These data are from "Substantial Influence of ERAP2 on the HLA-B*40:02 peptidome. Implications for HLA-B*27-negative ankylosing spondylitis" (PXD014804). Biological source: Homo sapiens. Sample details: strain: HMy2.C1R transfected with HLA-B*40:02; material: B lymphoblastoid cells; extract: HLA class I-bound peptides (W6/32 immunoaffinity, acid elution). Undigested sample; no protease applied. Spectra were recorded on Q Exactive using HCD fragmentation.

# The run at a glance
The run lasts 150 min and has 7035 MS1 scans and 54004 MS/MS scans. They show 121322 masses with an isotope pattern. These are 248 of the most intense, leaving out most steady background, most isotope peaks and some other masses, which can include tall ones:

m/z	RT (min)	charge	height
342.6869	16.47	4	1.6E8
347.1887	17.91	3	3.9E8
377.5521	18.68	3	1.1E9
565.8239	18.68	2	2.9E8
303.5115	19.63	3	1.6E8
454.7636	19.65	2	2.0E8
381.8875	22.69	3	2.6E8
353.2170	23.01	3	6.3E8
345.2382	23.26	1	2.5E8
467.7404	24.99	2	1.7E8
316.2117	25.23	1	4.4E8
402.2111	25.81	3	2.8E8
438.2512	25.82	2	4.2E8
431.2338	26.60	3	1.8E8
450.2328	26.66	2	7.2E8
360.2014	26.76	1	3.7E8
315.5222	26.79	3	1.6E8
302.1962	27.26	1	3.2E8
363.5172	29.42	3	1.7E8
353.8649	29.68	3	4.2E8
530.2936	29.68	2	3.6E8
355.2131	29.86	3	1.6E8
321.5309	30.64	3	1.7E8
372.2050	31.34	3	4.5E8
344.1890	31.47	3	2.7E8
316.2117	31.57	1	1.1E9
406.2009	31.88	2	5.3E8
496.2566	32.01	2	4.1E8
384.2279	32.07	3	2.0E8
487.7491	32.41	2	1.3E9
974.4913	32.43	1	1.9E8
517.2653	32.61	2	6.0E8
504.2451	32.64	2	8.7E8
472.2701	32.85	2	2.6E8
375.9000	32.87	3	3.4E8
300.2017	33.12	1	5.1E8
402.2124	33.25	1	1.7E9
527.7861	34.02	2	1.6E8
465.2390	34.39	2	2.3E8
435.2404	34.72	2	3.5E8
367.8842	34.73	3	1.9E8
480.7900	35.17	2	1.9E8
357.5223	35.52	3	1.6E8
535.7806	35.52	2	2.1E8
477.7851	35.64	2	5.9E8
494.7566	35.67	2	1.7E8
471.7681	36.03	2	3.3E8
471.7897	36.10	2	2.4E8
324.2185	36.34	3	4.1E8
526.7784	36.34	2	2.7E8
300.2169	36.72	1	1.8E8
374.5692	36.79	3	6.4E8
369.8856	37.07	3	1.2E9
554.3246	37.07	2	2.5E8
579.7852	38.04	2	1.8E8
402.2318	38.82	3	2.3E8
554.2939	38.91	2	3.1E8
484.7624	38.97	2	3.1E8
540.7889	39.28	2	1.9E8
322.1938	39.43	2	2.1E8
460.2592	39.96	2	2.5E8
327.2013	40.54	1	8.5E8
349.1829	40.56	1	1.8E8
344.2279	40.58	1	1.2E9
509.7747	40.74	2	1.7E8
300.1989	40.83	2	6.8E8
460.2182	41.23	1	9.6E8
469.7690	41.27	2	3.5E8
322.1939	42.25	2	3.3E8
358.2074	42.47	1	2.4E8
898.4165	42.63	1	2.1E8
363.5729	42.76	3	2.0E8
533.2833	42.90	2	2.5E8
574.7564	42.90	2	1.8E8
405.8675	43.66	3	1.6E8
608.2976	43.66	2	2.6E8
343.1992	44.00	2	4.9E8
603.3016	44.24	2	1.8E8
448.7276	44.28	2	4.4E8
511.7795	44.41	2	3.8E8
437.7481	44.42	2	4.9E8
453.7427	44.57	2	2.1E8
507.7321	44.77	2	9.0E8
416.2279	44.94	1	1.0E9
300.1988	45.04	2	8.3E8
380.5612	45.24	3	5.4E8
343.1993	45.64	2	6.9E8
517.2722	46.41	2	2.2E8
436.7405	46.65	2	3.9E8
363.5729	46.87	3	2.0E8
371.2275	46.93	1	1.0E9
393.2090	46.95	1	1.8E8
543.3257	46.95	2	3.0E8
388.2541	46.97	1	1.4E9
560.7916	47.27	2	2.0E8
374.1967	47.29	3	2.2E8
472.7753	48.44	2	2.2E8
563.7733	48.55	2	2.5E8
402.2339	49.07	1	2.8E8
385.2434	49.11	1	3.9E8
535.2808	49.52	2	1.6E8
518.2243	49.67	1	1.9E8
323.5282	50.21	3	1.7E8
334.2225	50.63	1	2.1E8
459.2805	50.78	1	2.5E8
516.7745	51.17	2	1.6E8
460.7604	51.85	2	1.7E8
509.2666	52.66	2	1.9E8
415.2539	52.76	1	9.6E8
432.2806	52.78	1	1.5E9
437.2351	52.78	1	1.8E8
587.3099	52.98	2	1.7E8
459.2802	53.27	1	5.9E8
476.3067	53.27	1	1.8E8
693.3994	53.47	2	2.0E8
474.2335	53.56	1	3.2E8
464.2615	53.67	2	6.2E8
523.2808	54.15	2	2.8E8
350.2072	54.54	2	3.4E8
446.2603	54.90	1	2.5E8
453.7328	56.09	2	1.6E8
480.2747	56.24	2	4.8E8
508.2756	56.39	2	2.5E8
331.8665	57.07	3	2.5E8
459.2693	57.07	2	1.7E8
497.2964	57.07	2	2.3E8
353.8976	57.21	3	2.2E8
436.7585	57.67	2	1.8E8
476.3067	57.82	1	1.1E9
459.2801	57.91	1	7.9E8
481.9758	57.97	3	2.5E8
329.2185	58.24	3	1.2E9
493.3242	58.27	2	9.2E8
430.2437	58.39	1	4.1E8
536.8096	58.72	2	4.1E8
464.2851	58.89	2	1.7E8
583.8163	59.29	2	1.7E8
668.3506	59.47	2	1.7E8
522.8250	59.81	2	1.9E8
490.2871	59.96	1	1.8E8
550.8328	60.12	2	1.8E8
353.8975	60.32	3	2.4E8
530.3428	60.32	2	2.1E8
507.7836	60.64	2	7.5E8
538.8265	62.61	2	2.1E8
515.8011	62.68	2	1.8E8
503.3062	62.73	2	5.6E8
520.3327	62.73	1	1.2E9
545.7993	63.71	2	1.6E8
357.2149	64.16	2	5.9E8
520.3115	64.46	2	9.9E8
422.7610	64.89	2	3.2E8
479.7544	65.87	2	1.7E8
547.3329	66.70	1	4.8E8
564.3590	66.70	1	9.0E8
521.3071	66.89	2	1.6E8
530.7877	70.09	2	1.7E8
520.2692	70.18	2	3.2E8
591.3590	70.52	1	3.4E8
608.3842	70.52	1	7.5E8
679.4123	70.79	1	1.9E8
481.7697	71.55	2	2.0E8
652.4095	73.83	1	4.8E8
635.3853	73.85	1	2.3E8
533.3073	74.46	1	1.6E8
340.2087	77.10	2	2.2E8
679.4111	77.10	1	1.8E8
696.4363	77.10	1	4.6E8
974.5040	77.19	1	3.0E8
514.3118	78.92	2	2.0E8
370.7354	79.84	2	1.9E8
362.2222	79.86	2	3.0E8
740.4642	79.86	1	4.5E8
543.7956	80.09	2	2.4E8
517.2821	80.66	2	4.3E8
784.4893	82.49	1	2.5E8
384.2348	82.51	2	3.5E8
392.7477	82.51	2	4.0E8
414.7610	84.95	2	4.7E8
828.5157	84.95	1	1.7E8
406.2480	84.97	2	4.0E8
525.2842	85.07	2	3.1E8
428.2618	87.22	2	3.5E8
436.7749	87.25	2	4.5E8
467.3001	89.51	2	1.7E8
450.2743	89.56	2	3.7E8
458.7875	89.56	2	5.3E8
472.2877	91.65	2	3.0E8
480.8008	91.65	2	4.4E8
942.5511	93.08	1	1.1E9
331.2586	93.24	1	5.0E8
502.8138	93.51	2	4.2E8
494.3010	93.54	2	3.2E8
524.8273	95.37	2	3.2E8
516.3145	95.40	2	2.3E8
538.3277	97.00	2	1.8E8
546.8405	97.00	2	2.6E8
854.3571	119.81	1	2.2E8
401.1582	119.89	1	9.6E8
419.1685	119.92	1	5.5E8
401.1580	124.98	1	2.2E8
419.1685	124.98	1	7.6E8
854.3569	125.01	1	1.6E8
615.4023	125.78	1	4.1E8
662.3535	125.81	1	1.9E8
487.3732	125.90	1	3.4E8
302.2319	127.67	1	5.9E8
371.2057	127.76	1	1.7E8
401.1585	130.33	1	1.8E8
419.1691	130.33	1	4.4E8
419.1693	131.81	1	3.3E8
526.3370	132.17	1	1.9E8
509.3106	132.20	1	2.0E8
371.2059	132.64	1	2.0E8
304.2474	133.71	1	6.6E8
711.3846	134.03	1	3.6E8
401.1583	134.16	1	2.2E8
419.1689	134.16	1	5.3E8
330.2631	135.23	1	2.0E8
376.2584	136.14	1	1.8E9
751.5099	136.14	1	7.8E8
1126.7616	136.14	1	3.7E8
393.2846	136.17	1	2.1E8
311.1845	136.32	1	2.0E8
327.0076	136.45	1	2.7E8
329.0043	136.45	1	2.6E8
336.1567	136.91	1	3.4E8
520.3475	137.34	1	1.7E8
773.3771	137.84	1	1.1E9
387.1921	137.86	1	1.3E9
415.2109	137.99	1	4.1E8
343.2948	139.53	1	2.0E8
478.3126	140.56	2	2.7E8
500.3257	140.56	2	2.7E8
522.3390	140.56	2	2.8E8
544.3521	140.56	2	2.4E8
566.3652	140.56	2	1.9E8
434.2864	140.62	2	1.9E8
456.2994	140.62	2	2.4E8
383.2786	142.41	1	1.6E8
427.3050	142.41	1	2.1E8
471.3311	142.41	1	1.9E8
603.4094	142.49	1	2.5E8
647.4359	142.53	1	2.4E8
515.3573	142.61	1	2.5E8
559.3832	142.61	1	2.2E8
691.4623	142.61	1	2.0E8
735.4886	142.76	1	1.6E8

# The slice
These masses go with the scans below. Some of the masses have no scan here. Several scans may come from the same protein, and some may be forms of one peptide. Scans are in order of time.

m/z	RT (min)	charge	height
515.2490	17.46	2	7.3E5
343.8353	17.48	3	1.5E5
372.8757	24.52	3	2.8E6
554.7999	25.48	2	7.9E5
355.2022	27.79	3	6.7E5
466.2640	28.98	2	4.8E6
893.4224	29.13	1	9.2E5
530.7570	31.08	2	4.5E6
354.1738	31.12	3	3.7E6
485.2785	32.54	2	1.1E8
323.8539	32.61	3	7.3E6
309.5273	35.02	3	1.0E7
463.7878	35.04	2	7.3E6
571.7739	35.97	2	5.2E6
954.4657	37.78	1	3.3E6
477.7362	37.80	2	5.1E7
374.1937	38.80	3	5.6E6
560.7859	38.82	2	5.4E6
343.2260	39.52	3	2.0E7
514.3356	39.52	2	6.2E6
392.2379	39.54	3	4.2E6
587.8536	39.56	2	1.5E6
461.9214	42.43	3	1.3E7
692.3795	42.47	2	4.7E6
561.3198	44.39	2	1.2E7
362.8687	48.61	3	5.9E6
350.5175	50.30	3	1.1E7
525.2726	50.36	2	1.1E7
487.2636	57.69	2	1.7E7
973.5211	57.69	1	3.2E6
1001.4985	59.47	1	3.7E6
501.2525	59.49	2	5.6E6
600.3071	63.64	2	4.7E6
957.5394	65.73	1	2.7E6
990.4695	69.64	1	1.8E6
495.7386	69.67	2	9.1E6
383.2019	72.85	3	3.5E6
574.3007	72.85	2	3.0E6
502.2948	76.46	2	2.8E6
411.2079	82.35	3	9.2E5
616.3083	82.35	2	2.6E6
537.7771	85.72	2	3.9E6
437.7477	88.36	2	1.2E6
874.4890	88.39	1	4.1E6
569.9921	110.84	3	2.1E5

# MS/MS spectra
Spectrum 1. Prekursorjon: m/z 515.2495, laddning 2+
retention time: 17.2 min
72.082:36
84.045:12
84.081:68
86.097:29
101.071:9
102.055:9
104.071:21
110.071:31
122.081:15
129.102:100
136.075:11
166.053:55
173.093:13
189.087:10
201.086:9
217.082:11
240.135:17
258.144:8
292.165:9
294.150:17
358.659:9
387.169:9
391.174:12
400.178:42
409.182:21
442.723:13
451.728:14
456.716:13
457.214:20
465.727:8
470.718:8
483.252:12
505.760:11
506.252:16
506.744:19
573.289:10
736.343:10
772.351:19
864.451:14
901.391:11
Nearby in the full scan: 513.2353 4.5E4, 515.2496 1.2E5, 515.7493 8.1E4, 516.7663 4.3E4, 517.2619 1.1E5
Assignments: V immonium (72.082), E-H2O immonium (84.045), K-NH3 immonium (84.081), E immonium (102.055), Y immonium (136.075), y1 (166.053), b2-H2O (240.135), b2 (258.144), y2 (294.150), y3 (457.214), prec-CH4SO++ (483.252), prec-H2O++ (506.252), prec-NH3++ (506.744), b5 (573.289), b6 (736.343), y6 (772.351), b7 (864.451), y7 (901.391)
Sequences that fit:
  KESEVYKM[Oxidation] | very strong
Protein: PDZ and LIM domain protein 1 (PDLIM1, O00151)

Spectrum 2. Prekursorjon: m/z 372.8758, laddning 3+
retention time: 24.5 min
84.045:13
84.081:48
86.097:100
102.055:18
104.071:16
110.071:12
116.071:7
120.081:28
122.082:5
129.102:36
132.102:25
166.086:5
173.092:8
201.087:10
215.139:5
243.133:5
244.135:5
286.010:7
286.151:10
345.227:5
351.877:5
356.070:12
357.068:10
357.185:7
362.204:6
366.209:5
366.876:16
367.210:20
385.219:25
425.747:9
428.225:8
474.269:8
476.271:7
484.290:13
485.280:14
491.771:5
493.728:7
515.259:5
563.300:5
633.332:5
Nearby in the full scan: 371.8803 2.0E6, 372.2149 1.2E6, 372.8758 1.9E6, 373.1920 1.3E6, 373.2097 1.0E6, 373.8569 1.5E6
Assignments: E-H2O immonium (84.045), K-NH3 immonium (84.081), E immonium (102.055), H immonium (110.071), F immonium (120.081), y1 (166.086), b2 (286.151), prec-H2O+++ (366.876), b3-H2O (367.210), b3 (385.219), b7++ (425.747), b8++ (476.271), b4 (484.290), y4-NH3 (515.259), y5 (633.332)
Sequences that fit:
  REVVTHKTF | very strong
Protein: tRNA endonuclease ANKZF1 (ANKZF1, Q9H8Y5)

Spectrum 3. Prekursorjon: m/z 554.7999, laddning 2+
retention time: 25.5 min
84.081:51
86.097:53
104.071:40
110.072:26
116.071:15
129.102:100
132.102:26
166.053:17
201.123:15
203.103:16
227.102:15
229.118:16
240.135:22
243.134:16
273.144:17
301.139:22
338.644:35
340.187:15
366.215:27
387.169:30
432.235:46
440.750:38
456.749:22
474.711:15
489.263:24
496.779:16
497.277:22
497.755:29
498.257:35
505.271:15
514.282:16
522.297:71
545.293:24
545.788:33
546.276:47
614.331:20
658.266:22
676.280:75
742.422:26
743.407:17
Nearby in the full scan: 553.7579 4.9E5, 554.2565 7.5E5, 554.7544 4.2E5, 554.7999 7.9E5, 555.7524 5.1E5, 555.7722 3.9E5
Assignments: K-NH3 immonium (84.081), L/I immonium (86.097), H immonium (110.072), y1 (132.102), a2 (201.123), b2 (229.118), b3-NH3 (340.187), y3 (366.215), y7-NH3++ (432.235), y7++ (440.750), b8++ (489.263), y8++ (505.271), b6 (743.407)
Sequences that fit:
  VEKEKEPHL | moderate
Protein: PDZ domain-containing protein 8 (PDZD8, Q8NEN9), if the peptide is right

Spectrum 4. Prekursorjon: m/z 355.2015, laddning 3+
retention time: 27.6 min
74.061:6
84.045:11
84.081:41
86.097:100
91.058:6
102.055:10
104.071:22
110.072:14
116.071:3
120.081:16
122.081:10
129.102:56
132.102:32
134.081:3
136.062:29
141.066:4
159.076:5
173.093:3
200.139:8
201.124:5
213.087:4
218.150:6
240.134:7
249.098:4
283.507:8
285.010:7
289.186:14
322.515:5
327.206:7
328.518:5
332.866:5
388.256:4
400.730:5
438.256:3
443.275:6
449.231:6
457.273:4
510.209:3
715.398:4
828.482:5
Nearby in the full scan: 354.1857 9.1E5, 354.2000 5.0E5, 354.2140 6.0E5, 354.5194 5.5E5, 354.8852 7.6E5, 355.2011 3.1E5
Assignments: T immonium (74.061), E-H2O immonium (84.045), K-NH3 immonium (84.081), L/I immonium (86.097), E immonium (102.055), H immonium (110.072), y1 (132.102), a2 (201.124)
Sequences that fit:
  VEKLSTHHL | very weak
Protein: TBC1 domain family member 20 (TBC1D20, Q96BZ9), if the peptide is right

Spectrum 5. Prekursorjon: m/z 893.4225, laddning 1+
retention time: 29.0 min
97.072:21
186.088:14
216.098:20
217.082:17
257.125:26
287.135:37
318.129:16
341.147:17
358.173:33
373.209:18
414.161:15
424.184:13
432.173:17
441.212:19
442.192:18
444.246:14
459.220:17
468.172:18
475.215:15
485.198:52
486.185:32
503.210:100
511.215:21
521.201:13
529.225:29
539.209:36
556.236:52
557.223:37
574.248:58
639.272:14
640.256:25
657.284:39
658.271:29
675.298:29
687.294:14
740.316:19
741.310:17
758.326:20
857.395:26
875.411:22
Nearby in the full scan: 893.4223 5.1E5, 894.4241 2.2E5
Assignments: NA internal (186.088), TN internal (216.098), b2 (217.082), NAA internal (257.125), TNA internal (287.135), b3 (318.129), TNAA internal (358.173), y4-H2O (373.209), b4-H2O (414.161), b4 (432.173), y5-H2O (444.246), a5 (475.215), b5-H2O (485.198), b5-NH3 (486.185), b5 (503.210), b6-H2O (556.236), b6-NH3 (557.223), b6 (574.248), b7-H2O (657.284), b7-NH3 (658.271), b7 (675.298), b8-H2O (758.326), prec-H2O (875.411)
Sequences that fit:
  SETNAATTV | very strong
Protein: Secretory carrier-associated membrane protein 2 (SCAMP2, O15127)

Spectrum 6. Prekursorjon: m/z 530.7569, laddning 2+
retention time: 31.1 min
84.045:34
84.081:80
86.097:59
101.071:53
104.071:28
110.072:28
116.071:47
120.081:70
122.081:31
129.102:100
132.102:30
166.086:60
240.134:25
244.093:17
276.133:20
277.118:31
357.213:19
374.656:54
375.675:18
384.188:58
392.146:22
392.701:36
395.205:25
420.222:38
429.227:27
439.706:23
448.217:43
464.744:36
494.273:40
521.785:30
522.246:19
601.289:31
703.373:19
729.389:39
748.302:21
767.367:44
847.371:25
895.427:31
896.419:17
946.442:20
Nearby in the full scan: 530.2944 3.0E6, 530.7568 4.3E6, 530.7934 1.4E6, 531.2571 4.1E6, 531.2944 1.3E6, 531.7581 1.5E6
Assignments: E-H2O immonium (84.045), K-NH3 immonium (84.081), Q immonium (101.071), H immonium (110.072), F immonium (120.081), y1 (166.086), b2-H2O (240.134), y2-H2O (276.133), y2-NH3 (277.118), b7-NH3++ (375.675), b7++ (384.188), y3-NH3 (392.146), b3 (395.205), b8-NH3++ (439.706), b8++ (448.217), b4 (494.273), prec-NH3++ (522.246), b7 (767.367), b8 (895.427)
Sequences that fit:
  KEHVGTDQF | very strong
Protein: NADH dehydrogenase [ubiquinone] 1 alpha subcomplex assembly factor 2 (NDUFAF2, Q8N183)

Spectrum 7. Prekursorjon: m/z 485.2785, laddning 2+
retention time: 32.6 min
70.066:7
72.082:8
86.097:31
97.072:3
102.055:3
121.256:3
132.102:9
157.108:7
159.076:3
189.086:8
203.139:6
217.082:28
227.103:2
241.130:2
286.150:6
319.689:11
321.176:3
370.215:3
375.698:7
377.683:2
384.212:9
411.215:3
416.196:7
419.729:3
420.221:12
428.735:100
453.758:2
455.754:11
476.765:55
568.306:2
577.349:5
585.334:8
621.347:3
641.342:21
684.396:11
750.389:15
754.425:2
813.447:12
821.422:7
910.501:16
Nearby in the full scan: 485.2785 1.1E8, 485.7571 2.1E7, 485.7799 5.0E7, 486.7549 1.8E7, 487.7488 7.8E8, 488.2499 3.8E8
Assignments: P immonium (70.066), V immonium (72.082), L/I immonium (86.097), E immonium (102.055), y1 (132.102), y2 (203.139), b2 (286.150), b5++ (319.689), b6-NH3++ (375.698), b6++ (384.212), b7-NH3++ (411.215), b7++ (419.729), prec-NH3++ (476.765), y5-NH3 (568.306), y5 (585.334), b5-NH3 (621.347), y6 (684.396), b6-NH3 (750.389), y7 (813.447), b7-NH3 (821.422)
Sequences that fit:
  REVPREAL | strong

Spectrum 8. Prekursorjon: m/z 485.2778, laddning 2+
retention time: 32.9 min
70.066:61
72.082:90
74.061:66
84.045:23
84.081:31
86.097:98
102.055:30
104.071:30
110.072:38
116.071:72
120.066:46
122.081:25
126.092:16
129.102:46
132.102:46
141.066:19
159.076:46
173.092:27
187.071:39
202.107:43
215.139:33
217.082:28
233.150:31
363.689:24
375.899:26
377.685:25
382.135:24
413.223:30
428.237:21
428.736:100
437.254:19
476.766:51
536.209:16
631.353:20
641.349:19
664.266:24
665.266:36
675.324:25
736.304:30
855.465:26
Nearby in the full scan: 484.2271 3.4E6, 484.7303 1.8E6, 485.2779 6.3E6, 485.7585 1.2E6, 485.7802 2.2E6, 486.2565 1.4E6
Assignments: none made
Sequences that fit: unidentified

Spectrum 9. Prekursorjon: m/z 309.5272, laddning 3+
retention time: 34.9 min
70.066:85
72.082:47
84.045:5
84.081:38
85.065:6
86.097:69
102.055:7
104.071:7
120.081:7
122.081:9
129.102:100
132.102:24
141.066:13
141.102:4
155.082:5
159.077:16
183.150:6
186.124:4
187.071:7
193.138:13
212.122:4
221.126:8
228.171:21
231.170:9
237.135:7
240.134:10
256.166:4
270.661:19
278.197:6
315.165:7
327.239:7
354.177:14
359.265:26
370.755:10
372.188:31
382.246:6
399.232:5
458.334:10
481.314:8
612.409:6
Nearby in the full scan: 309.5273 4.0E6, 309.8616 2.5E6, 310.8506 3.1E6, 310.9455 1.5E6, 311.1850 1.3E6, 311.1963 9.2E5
Assignments: P immonium (70.066), V immonium (72.082), E-H2O immonium (84.045), K-NH3 immonium (84.081), L/I immonium (86.097), E immonium (102.055), y1 (132.102), GP internal (155.082), a2 (159.077), KG internal (186.124), b2 (187.071), VK internal (228.171), y2 (231.170), y5++ (278.197), b3 (315.165), VKV internal (327.239), b4-H2O (354.177), y3 (359.265), y7++ (370.755), b4 (372.188), KGPV internal (382.246), y4 (458.334), y6 (612.409)
Sequences that fit:
  GEKGPVKVL | very strong
Protein: Protein Tob1 (TOB1, P50616)

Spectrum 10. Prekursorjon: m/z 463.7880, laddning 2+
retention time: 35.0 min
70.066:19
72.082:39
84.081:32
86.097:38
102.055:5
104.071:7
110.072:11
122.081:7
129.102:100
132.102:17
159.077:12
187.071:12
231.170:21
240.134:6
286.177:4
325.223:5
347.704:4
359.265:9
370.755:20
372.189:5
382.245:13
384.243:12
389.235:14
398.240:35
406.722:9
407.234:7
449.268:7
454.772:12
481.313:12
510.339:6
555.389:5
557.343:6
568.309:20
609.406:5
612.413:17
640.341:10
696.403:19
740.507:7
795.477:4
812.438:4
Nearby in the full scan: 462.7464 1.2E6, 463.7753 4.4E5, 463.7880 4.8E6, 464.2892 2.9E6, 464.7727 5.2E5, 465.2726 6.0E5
Same neutral mass as scan 9, at another charge and at about the same time. Recurring here: that scan's b2, b4, y1, y2, y3, y6 and y7++.
Assignments: P immonium (70.066), V immonium (72.082), K-NH3 immonium (84.081), L/I immonium (86.097), E immonium (102.055), y1 (132.102), a2 (159.077), b2 (187.071), y2 (231.170), PVK internal (325.223), y3 (359.265), y7++ (370.755), b4 (372.189), KGPV internal (382.245), b8-H2O++ (389.235), b8++ (398.240), y5 (555.389), b6 (568.309), y6 (612.413), b7 (696.403), y7 (740.507), b8 (795.477)
Sequences that fit:
  GEKGPVKVL | very strong
Protein: Protein Tob1 (TOB1, P50616)

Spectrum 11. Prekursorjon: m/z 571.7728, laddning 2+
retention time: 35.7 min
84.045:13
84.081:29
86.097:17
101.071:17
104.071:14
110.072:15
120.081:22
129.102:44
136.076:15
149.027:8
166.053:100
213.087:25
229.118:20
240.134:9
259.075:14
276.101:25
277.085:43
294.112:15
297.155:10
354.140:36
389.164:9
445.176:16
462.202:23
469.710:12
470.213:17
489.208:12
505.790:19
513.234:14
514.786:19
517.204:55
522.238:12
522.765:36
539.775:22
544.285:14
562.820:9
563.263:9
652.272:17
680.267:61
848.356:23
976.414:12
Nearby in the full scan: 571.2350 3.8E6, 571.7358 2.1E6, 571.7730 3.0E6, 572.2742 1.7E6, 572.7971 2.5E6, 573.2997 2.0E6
Assignments: none made
Sequences that fit: not identified
Several fragments fit a peptide of similar m/z: SEHYYPAQM[Oxidation] (2+, m/z 571.24): y1 (166.053), y2 (294.112), b3 (354.140), y4 (462.202), b4 (517.204), b5 (680.267), b7 (848.356), b8 (976.414)

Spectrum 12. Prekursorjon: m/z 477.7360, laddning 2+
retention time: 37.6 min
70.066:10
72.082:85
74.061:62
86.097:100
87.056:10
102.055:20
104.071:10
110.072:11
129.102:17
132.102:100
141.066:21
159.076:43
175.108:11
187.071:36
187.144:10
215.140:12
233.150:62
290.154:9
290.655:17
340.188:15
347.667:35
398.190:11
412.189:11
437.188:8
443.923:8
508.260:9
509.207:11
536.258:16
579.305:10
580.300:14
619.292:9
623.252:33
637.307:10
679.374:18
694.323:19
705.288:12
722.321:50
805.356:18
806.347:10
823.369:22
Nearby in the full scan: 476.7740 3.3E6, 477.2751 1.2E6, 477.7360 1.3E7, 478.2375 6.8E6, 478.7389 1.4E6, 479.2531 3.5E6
Assignments: V immonium (72.082), T immonium (74.061), L/I immonium (86.097), N immonium (87.056), E immonium (102.055), H immonium (110.072), y1 (132.102), a2 (159.076), b2 (187.071), y2-H2O (215.140), y2 (233.150), b8++ (412.189), NAHN internal (437.188), b5 (509.207), b6 (623.252), a7 (694.323), b7 (722.321), b8-H2O (805.356), b8-NH3 (806.347), b8 (823.369)
Sequences that fit:
  GENAHNVTL | very strong
Protein: Zinc finger protein 367 (ZNF367, Q7RTV3)

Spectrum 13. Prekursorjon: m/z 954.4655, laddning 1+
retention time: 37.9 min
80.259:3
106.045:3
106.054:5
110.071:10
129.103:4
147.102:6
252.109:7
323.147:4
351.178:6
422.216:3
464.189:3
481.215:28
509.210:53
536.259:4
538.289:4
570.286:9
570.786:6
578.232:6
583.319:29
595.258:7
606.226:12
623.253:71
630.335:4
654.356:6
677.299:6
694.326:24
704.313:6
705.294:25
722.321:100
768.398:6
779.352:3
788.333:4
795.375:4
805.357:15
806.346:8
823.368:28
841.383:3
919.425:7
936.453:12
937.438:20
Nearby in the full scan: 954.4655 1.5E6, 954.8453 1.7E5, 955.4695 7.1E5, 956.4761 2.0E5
The same neutral mass as scan 12, in a different charge state and at about the same time. Recurring here: that scan's b5, b6, b7 and b8.
Assignments: H immonium (110.071), HN internal (252.109), NAH internal (323.147), HNV internal (351.178), AHNV internal (422.216), a5 (481.215), b5 (509.210), y5 (583.319), a6 (595.258), b6-NH3 (606.226), b6 (623.253), y6 (654.356), a7 (694.326), b7-H2O (704.313), b7-NH3 (705.294), b7 (722.321), y7 (768.398), a8 (795.375), b8-H2O (805.357), b8-NH3 (806.346), b8 (823.368), prec-H2O (936.453), prec-NH3 (937.438)
Sequences that fit:
  GENAHNVTL | very strong
Protein: Zinc finger protein 367 (ZNF367, Q7RTV3)

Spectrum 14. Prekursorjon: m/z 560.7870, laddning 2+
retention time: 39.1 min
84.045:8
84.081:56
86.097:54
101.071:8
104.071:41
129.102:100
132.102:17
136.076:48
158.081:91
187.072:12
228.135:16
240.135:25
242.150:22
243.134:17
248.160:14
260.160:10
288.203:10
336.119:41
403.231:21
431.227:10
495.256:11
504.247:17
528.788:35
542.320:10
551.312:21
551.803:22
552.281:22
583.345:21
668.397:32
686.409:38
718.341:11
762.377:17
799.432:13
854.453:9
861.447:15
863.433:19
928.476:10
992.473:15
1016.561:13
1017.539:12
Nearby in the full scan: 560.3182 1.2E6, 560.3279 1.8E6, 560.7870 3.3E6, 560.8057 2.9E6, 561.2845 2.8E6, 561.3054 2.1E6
Assignments: E-H2O immonium (84.045), K-NH3 immonium (84.081), L/I immonium (86.097), y1 (132.102), b2-H2O (240.135), y2 (288.203), y3 (403.231), b4 (504.247), prec-CH4SO++ (528.788), prec-NH3++ (552.281), b6 (718.341), y7-CH4SO (799.432), y7 (863.433), y8-CH4SO (928.476), y8 (992.473)
Sequences that fit:
  KEVM[Oxidation]VDDRL | very strong
Protein: Ras-related protein Rab-7a (RAB7A, P51149)

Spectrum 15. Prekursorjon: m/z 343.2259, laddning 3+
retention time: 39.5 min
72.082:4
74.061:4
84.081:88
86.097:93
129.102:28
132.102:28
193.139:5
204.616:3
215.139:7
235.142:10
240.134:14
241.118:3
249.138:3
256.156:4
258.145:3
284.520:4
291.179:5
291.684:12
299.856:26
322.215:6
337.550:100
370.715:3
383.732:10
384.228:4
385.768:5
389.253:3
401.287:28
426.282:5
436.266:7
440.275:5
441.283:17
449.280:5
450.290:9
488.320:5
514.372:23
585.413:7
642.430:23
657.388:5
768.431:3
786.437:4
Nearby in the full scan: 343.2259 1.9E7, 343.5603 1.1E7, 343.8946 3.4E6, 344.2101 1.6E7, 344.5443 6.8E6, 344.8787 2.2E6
Assignments: K-NH3 immonium (84.081), L/I immonium (86.097), y1 (132.102), b2-H2O (240.134), b2-NH3 (241.118), b5-NH3++ (249.138), b2 (258.145), prec-NH3+++ (337.550), b7-NH3++ (383.732), y7++ (385.768), y3 (401.287), b8-NH3++ (440.275), y8-H2O++ (441.283), y8++ (450.290), y4 (514.372), y5 (585.413), y6 (642.430)
Sequences that fit:
  KEKGAIRLL | very strong
Protein: Ran-specific GTPase-activating protein (RANBP1, P43487)

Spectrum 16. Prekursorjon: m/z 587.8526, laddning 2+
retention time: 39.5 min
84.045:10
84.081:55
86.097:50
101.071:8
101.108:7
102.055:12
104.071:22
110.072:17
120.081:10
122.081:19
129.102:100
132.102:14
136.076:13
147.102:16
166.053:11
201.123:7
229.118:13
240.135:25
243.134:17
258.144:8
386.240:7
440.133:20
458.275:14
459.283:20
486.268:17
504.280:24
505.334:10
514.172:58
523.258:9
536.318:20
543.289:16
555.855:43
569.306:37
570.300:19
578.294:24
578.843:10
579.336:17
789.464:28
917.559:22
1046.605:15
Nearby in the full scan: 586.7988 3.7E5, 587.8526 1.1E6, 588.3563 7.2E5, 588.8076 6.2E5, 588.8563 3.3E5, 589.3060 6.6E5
Relative to scan 15, the neutral mass is about 147.03 Da heavier. Recurring here: scan 15's b2. Moved by the same mass, divided by the ion's charge: scan 15's y6 to 789.464 (y7 here), y7++ to 459.283 (y8++ here).
Assignments: E-H2O immonium (84.045), K-NH3 immonium (84.081), L/I immonium (86.097), a1 (101.108), E immonium (102.055), y1 (166.053), b2-H2O (240.135), b2 (258.144), b3 (386.240), y8++ (459.283), b9++ (505.334), prec-CH4SO++ (555.855), prec-H2O++ (578.843), prec-NH3++ (579.336), y7 (789.464), y8 (917.559), y9 (1046.605)
Sequences that fit:
  KEKGAIRLLM[Oxidation] | strong
Protein: Ran-specific GTPase-activating protein (RANBP1, P43487)

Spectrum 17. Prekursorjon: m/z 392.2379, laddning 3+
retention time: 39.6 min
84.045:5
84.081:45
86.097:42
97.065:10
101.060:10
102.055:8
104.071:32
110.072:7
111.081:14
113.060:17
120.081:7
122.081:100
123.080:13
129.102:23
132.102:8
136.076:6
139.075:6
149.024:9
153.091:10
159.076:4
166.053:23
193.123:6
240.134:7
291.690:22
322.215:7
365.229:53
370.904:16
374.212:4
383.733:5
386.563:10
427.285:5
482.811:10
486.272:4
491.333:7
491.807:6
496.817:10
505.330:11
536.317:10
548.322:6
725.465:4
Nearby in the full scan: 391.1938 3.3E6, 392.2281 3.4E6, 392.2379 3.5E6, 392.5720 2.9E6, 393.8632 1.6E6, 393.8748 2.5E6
Assignments: E-H2O immonium (84.045), K-NH3 immonium (84.081), L/I immonium (86.097), E immonium (102.055), y1 (166.053), b2-H2O (240.134), prec-CH4SO+++ (370.904), y3-H2O (374.212), b7-NH3++ (383.733), prec-NH3+++ (386.563), b9-NH3++ (496.817), b9++ (505.330), y4 (548.322), y7-CH4SO (725.465)
Sequences that fit:
  KEKGAIRLLM[Oxidation] | weak
Protein: Ran-specific GTPase-activating protein (RANBP1, P43487), if the peptide is right

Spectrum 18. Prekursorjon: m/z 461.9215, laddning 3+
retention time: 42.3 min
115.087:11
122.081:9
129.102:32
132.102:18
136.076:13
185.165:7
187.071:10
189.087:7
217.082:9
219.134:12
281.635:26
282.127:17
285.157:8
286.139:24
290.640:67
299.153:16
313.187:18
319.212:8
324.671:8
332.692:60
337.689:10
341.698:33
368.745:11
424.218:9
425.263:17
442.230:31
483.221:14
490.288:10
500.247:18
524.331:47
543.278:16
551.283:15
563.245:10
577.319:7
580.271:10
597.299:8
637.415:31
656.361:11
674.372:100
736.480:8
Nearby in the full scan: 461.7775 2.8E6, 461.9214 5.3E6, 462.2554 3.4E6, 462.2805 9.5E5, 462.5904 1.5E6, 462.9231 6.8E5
Assignments: y1 (132.102), b5-NH3++ (290.640), b5++ (299.153), PSK internal (313.187), y6++ (337.689), PSKE internal (442.230), b4-NH3 (483.221), y4 (490.288), b4 (500.247), PSKET internal (543.278), y5 (577.319), b5-NH3 (580.271), b5 (597.299), y6-H2O (656.361), y6 (674.372)
Sequences that fit:
  QEKNPLPSKETI | very strong
Protein: Thymosin beta-4 (TMSB4X, P62328)
Likely interfering peptide: ADVLVHRL (2+, m/z 461.78): b2 (187.071), b3 (286.139), y3 (425.263), y4 (524.331), y5 (637.415), y6 (736.480)

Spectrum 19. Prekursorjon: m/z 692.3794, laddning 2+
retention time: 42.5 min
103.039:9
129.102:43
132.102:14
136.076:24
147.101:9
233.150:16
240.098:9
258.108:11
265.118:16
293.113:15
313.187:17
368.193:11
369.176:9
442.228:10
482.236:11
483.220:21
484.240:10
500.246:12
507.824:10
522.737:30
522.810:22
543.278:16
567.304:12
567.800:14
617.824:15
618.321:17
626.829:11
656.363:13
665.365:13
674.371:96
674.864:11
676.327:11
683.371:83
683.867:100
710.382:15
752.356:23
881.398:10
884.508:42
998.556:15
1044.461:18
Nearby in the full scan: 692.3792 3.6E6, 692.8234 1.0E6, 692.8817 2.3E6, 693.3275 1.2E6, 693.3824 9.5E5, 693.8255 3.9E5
The same neutral mass as scan 18, in a different charge state and at about the same time. The peaks in common include scan 18's b4, y1 and y6.
Assignments: y1 (132.102), y2 (233.150), b2-H2O (240.098), b2 (258.108), PSK internal (313.187), b3-H2O (368.193), b3-NH3 (369.176), PSKE internal (442.228), b4-H2O (482.236), b4-NH3 (483.220), b4 (500.246), PSKET internal (543.278), b10-H2O++ (567.304), b10-H2O++ isotope (567.800), b11-H2O++ (617.824), b11-NH3++ (618.321), b11++ (626.829), y6-H2O (656.363), y6 (674.371), prec-H2O++ (683.371), prec-NH3++ (683.867), b6 (710.382), y8 (884.508), y9 (998.556)
Sequences that fit:
  QEKNPLPSKETI | very strong
Protein: Thymosin beta-4 (TMSB4X, P62328)

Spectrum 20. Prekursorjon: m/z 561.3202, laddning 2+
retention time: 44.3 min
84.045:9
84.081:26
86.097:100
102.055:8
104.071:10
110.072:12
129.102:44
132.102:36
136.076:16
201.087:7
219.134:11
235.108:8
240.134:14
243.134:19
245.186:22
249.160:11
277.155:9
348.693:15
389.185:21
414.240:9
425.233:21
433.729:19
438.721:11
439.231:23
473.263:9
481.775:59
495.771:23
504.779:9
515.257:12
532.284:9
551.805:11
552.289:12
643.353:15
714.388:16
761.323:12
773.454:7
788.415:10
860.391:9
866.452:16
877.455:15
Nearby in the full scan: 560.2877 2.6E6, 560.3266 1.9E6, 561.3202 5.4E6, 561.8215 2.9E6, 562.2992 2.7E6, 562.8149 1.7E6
Assignments: E-H2O immonium (84.045), K-NH3 immonium (84.081), L/I immonium (86.097), E immonium (102.055), y1 (132.102), Y immonium (136.076), AY internal (235.108), y2 (245.186), YL-CO internal (249.160), YL internal (277.155), b6-H2O++ (348.693), b7++ (439.231), b8++ (495.771), b4 (515.257), b5 (643.353), b6 (714.388), b7 (877.455)
Sequences that fit:
  RETQKAYLL | very strong
Protein: Sodium-dependent lysophosphatidylcholine symporter 1 (MFSD2A, Q8NA29)

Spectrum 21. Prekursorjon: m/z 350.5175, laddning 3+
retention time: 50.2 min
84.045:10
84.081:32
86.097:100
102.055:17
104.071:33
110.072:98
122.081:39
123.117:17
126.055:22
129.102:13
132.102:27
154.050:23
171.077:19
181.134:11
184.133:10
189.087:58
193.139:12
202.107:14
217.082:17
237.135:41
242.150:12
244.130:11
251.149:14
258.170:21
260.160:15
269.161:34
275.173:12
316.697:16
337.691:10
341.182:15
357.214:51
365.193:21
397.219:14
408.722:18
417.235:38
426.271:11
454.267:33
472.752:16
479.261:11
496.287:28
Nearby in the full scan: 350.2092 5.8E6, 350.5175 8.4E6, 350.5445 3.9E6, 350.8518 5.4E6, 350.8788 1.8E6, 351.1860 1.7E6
Assignments: E-H2O immonium (84.045), L/I immonium (86.097), E immonium (102.055), H immonium (110.072), y1 (132.102), a2 (189.087), b2 (217.082), y2-H2O (251.149), y2 (269.161), y5++ (316.697), NHL internal (365.193), y7-NH3++ (408.722), y7++ (417.235), y8-H2O++ (472.752)
Sequences that fit:
  SESNHLIHL | very strong
Protein: Exocyst complex component 1 (EXOC1, Q9NV70)
Likely interfering peptide: KDIPVVHQL (3+, m/z 350.21): b2 (244.130), y2 (260.160), b3 (357.214), y3 (397.219), b4 (454.267), y4 (496.287)

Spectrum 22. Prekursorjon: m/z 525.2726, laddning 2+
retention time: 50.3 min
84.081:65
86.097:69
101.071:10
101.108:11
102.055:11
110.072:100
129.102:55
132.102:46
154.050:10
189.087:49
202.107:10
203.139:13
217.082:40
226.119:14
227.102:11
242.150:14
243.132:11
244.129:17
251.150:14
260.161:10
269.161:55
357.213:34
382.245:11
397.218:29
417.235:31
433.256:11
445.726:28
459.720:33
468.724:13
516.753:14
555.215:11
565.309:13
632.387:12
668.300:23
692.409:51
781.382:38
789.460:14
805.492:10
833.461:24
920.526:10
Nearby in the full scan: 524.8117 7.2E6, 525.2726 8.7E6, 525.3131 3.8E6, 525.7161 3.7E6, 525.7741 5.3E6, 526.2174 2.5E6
Same neutral mass as scan 21, in a different charge state and at about the same time. Recurring here: scan 21's b2, y1, y2 and y7++.
Assignments: L/I immonium (86.097), E immonium (102.055), H immonium (110.072), y1 (132.102), a2 (189.087), b2 (217.082), y2-H2O (251.150), y2 (269.161), y3 (382.245), y7++ (417.235), b8++ (459.720), b5 (555.215), y5 (632.387), b6 (668.300), b7 (781.382), y7 (833.461)
Sequences that fit:
  SESNHLIHL | very strong
Protein: Exocyst complex component 1 (EXOC1, Q9NV70)
Likely interfering peptide: KDIPVVHQL (2+, m/z 524.81): b2 (244.129), y2 (260.161), b3 (357.213), y3 (397.218), y6 (692.409), b7 (789.460), y7 (805.492), y8 (920.526)

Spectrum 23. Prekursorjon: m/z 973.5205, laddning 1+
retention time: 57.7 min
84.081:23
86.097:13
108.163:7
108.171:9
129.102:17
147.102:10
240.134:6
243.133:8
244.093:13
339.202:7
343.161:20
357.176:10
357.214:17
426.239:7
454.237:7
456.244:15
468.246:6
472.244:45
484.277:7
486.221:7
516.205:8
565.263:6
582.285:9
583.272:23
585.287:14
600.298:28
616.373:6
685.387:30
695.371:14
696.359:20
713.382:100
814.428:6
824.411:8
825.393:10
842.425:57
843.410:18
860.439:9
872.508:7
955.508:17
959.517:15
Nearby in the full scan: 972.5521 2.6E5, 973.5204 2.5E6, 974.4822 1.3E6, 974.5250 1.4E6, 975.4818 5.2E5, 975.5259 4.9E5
Assignments: K-NH3 immonium (84.081), L/I immonium (86.097), y2-H2O (243.133), DQ internal (244.093), VDQ internal (343.161), DQI internal (357.176), b3 (357.214), VDQI internal (456.244), b4 (472.244), y4-H2O (484.277), DQIE internal (486.221), b5-H2O (582.285), b5-NH3 (583.272), b5 (600.298), a6 (685.387), b6-H2O (695.371), b6-NH3 (696.359), b6 (713.382), a7 (814.428), b7-H2O (824.411), b7-NH3 (825.393), b7 (842.425), prec-H2O (955.508)
Sequences that fit:
  KEVDQIEL | very strong
Protein: Exocyst complex component 1 (EXOC1, Q9NV70)

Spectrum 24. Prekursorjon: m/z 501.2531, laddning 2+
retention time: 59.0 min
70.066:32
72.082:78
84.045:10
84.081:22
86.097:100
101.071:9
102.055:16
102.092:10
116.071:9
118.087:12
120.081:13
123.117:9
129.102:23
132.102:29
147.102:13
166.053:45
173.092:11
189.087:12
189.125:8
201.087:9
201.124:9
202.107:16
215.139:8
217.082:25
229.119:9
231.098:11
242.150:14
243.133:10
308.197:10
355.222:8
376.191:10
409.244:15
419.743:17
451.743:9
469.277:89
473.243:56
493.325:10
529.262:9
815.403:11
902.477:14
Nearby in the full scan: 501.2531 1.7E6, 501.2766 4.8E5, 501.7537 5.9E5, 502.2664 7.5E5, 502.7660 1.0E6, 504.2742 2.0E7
Assignments: P immonium (70.066), E-H2O immonium (84.045), L/I immonium (86.097), Q immonium (101.071), E immonium (102.055), y1 (166.053), a2 (189.087), y2-CH4SO (215.139), b2 (217.082), PPL internal (308.197), y3 (376.191), y4-CH4SO (409.244), y4 (473.243), b5 (529.262)
Sequences that fit:
  SELQAPPLM[Oxidation] | very strong
Protein: MAD2L1-binding protein (MAD2L1BP, Q15013)

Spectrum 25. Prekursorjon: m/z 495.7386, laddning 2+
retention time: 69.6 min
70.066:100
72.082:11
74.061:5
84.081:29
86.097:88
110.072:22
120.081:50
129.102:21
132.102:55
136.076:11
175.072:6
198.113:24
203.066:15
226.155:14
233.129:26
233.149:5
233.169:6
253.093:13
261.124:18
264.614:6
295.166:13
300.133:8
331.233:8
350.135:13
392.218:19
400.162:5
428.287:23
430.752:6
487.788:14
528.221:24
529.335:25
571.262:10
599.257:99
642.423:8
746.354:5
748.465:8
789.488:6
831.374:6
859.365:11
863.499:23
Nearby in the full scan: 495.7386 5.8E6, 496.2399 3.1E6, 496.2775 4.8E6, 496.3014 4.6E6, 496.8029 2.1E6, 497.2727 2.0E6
Assignments: P immonium (70.066), L/I immonium (86.097), H immonium (110.072), F immonium (120.081), y1 (132.102), Y immonium (136.076), PY-CO internal (233.129), b2 (253.093), PY internal (261.124), b4++ (264.614), y2 (295.166), b5++ (300.133), y3 (392.218), b3 (400.162), b4 (528.221), a5 (571.262), b5 (599.257)
Sequences that fit:
  HDFQAPYL | very strong
Protein: MICOS complex subunit MIC10 (MICOS10, Q5TGZ0)

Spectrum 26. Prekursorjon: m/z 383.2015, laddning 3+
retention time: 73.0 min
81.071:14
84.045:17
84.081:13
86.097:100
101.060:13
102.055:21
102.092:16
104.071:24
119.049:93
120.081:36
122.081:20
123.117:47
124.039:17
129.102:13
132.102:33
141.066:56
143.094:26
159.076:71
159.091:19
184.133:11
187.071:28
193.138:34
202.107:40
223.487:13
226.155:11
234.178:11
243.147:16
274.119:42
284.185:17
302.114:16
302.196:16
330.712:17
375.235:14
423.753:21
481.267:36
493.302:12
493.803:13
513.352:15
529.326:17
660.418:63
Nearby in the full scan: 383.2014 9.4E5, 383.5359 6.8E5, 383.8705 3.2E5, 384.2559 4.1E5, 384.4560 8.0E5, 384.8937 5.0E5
Assignments: E-H2O immonium (84.045), K-NH3 immonium (84.081), L/I immonium (86.097), E immonium (102.055), F immonium (120.081), y1 (132.102), a2 (159.076), W immonium (159.091), b2 (187.071), y5++ (330.712), y6++ (423.753), y7++ (481.267), y4 (513.352), FRPK internal (529.326), y5 (660.418)
Sequences that fit:
  GEDWFRPKL | very strong
Protein: MAD2L1-binding protein (MAD2L1BP, Q15013)

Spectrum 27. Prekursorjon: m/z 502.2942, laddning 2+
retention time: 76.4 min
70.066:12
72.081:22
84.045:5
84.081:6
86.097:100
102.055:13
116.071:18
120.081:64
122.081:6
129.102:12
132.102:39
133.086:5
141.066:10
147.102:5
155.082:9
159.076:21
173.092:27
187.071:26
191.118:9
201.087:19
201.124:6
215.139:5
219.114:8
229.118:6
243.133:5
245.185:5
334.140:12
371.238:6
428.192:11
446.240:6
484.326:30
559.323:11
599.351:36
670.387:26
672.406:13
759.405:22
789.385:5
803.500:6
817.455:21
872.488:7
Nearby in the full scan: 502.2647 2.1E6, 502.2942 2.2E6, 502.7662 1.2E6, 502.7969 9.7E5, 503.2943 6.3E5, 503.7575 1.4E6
Assignments: P immonium (70.066), E-H2O immonium (84.045), K-NH3 immonium (84.081), L/I immonium (86.097), E immonium (102.055), y1 (132.102), a2 (173.092), b2 (201.087), y2 (245.185), GPYK internal (446.240), b7 (759.405), y7 (803.500), b8 (872.488)
Sequences that fit:
  AEGPYKIIL | strong
Protein: Neutral alpha-glucosidase AB (GANAB, Q14697)

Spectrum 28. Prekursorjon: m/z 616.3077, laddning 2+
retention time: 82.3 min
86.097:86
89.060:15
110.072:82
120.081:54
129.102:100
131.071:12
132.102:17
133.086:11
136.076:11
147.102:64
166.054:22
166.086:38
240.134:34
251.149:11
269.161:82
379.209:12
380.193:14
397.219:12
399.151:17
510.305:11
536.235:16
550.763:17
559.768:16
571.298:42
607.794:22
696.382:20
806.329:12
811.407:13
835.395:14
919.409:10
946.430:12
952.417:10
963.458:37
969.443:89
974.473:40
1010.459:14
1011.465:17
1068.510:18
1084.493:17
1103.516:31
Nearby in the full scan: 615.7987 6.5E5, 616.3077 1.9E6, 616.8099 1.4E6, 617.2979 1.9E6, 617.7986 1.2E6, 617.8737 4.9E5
Assignments: L/I immonium (86.097), H immonium (110.072), y1 (132.102), Y immonium (136.076), b2-H2O (240.134), y2-H2O (251.149), y2 (269.161), y3-H2O (379.209), y3-NH3 (380.193), y3 (397.219), y4 (510.305), b4 (536.235), b8++ (550.763), prec-NH3++ (607.794), y5 (696.382), y6 (811.407), b6 (835.395), b7-NH3 (946.430), b7 (963.458), y7 (974.473), y8 (1103.516)
Sequences that fit:
  KEYDWLQHL | very strong
Protein: Midasin (MDN1, Q9NU22)

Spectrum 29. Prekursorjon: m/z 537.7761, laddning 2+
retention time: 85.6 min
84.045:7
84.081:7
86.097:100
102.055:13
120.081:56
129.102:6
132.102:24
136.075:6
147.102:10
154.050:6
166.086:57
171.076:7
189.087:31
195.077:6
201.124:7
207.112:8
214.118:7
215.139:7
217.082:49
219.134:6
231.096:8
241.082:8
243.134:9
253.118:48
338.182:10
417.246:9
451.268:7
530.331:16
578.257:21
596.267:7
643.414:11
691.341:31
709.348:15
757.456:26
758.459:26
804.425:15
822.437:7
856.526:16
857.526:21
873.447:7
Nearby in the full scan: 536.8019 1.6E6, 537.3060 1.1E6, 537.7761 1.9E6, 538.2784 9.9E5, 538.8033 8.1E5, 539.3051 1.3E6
Assignments: E-H2O immonium (84.045), L/I immonium (86.097), a1 (102.055), F immonium (120.081), y1 (166.086), IS internal (201.124), EI-CO internal (215.139), a2 (231.096), b2-H2O (241.082), EI internal (243.134), y2 (253.118), ISH internal (338.182), ISHL internal (451.268), b5-H2O (578.257), b5 (596.267), b6-H2O (691.341), b6 (709.348), b7-H2O (804.425), b7 (822.437)
Sequences that fit:
  EEISHLISF | very strong
Protein: Midasin (MDN1, Q9NU22)
Likely interfering peptide: SEVNLLREL (2+, m/z 536.80): y1 (132.102), b2 (217.082), y3 (417.246), y4 (530.331), y5 (643.414), y6 (757.456), y7 (856.526)

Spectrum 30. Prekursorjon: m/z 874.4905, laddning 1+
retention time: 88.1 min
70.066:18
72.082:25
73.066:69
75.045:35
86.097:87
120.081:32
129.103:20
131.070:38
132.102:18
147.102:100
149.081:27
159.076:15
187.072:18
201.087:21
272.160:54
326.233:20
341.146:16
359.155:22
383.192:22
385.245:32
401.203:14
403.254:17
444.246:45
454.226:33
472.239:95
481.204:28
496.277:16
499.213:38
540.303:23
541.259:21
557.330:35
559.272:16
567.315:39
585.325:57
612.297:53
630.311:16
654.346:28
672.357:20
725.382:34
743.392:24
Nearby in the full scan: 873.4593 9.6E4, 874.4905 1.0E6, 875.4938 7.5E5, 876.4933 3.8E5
Assignments: L/I immonium (86.097), y1 (132.102), TG internal (159.076), b2 (201.087), y3-H2O (272.160), b4-H2O (341.146), b4 (359.155), y4-H2O (385.245), ETGL internal (401.203), y4 (403.254), a5 (444.246), b5-H2O (454.226), b5 (472.239), a6 (557.330), b6-H2O (567.315), b6 (585.325), b7-H2O (654.346), b7 (672.357), b8-H2O (725.382), b8 (743.392)
Sequences that fit:
  AETGLLSAI | strong
Protein: Retinoic acid receptor alpha (RARA, P10276)

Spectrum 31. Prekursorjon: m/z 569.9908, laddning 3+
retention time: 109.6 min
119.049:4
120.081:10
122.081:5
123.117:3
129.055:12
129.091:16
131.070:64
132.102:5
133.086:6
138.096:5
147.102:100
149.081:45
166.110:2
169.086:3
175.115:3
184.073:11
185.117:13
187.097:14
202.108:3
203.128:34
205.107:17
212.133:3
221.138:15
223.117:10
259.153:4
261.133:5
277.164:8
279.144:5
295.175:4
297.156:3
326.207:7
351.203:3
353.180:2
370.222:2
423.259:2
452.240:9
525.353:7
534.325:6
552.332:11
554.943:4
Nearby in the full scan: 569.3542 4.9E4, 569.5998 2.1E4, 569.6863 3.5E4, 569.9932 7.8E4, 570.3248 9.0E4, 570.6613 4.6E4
Assignments: none made
Sequences that fit: no peptide assigned

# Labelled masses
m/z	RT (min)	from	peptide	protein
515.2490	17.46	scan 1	KESEVYKM[Oxidation]	PDLIM1
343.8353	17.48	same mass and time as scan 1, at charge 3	KESEVYKM[Oxidation]	PDLIM1
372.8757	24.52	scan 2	REVVTHKTF	ANKZF1
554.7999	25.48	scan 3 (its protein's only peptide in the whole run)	VEKEKEPHL (uncertain)	PDZD8, if the peptide is right (rests on one peptide)
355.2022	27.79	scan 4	VEKLSTHHL (only a guess)	TBC1D20, if the peptide is right
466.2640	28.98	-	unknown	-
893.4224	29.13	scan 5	SETNAATTV	SCAMP2
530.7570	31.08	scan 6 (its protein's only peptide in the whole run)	KEHVGTDQF	NDUFAF2 (rests on one peptide)
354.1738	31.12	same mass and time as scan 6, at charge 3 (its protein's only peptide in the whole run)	KEHVGTDQF	NDUFAF2 (rests on one peptide)
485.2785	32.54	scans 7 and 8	REVPREAL	-
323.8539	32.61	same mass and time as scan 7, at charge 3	REVPREAL	-
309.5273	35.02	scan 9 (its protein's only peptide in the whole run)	GEKGPVKVL	TOB1 (rests on one peptide)
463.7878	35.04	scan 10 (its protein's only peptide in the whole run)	GEKGPVKVL	TOB1 (rests on one peptide)
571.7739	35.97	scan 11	unknown	-
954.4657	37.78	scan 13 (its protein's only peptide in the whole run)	GENAHNVTL	ZNF367 (rests on one peptide)
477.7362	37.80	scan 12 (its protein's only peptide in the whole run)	GENAHNVTL	ZNF367 (rests on one peptide)
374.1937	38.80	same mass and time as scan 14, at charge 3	KEVM[Oxidation]VDDRL	RAB7A
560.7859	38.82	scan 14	KEVM[Oxidation]VDDRL	RAB7A
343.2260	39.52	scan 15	KEKGAIRLL	RANBP1
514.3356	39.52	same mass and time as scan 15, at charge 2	KEKGAIRLL	RANBP1
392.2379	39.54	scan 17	KEKGAIRLLM[Oxidation] (uncertain)	RANBP1, if the peptide is right
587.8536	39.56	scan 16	KEKGAIRLLM[Oxidation]	RANBP1
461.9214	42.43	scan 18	QEKNPLPSKETI	TMSB4X
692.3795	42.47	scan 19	QEKNPLPSKETI	TMSB4X
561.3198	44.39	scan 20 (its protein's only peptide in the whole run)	RETQKAYLL	MFSD2A (rests on one peptide)
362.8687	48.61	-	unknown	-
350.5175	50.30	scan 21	SESNHLIHL	EXOC1
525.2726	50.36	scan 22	SESNHLIHL	EXOC1
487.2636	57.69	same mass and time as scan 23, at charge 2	KEVDQIEL	EXOC1
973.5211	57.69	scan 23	KEVDQIEL	EXOC1
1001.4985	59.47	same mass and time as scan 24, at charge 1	SELQAPPLM[Oxidation]	MAD2L1BP
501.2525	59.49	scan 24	SELQAPPLM[Oxidation]	MAD2L1BP
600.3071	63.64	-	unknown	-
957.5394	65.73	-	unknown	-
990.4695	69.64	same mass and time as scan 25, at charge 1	HDFQAPYL	MICOS10
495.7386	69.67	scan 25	HDFQAPYL	MICOS10
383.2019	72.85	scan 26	GEDWFRPKL	MAD2L1BP
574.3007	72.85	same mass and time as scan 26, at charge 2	GEDWFRPKL	MAD2L1BP
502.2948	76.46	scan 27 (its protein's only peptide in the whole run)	AEGPYKIIL	GANAB (rests on one peptide)
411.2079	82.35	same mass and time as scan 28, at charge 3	KEYDWLQHL	MDN1
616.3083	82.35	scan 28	KEYDWLQHL	MDN1
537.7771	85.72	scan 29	EEISHLISF	MDN1
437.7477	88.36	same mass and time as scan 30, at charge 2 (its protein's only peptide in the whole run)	AETGLLSAI	RARA (rests on one peptide)
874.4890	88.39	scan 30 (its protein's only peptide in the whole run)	AETGLLSAI	RARA (rests on one peptide)
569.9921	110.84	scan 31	unknown	-

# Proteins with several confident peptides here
- Scans 15 and 16: 2 peptides of Ran-specific GTPase-activating protein (RANBP1, P43487). These scans cover residues 81-90 of its 201 residues. Scan 17 may belong here too.
- Scans 21, 22 and 23: 2 peptides of Exocyst complex component 1 (EXOC1, Q9NV70). These scans cover residues 226-233 and 253-261 of its 894 residues.
- Scans 24 and 26: 2 peptides of MAD2L1-binding protein (MAD2L1BP, Q15013). These scans cover residues 201-209 and 222-230 of its 274 residues.
- Scans 28 and 29: 2 peptides of Midasin (MDN1, Q9NU22). These scans cover residues 1290-1298 and 2968-2976 of its 5596 residues.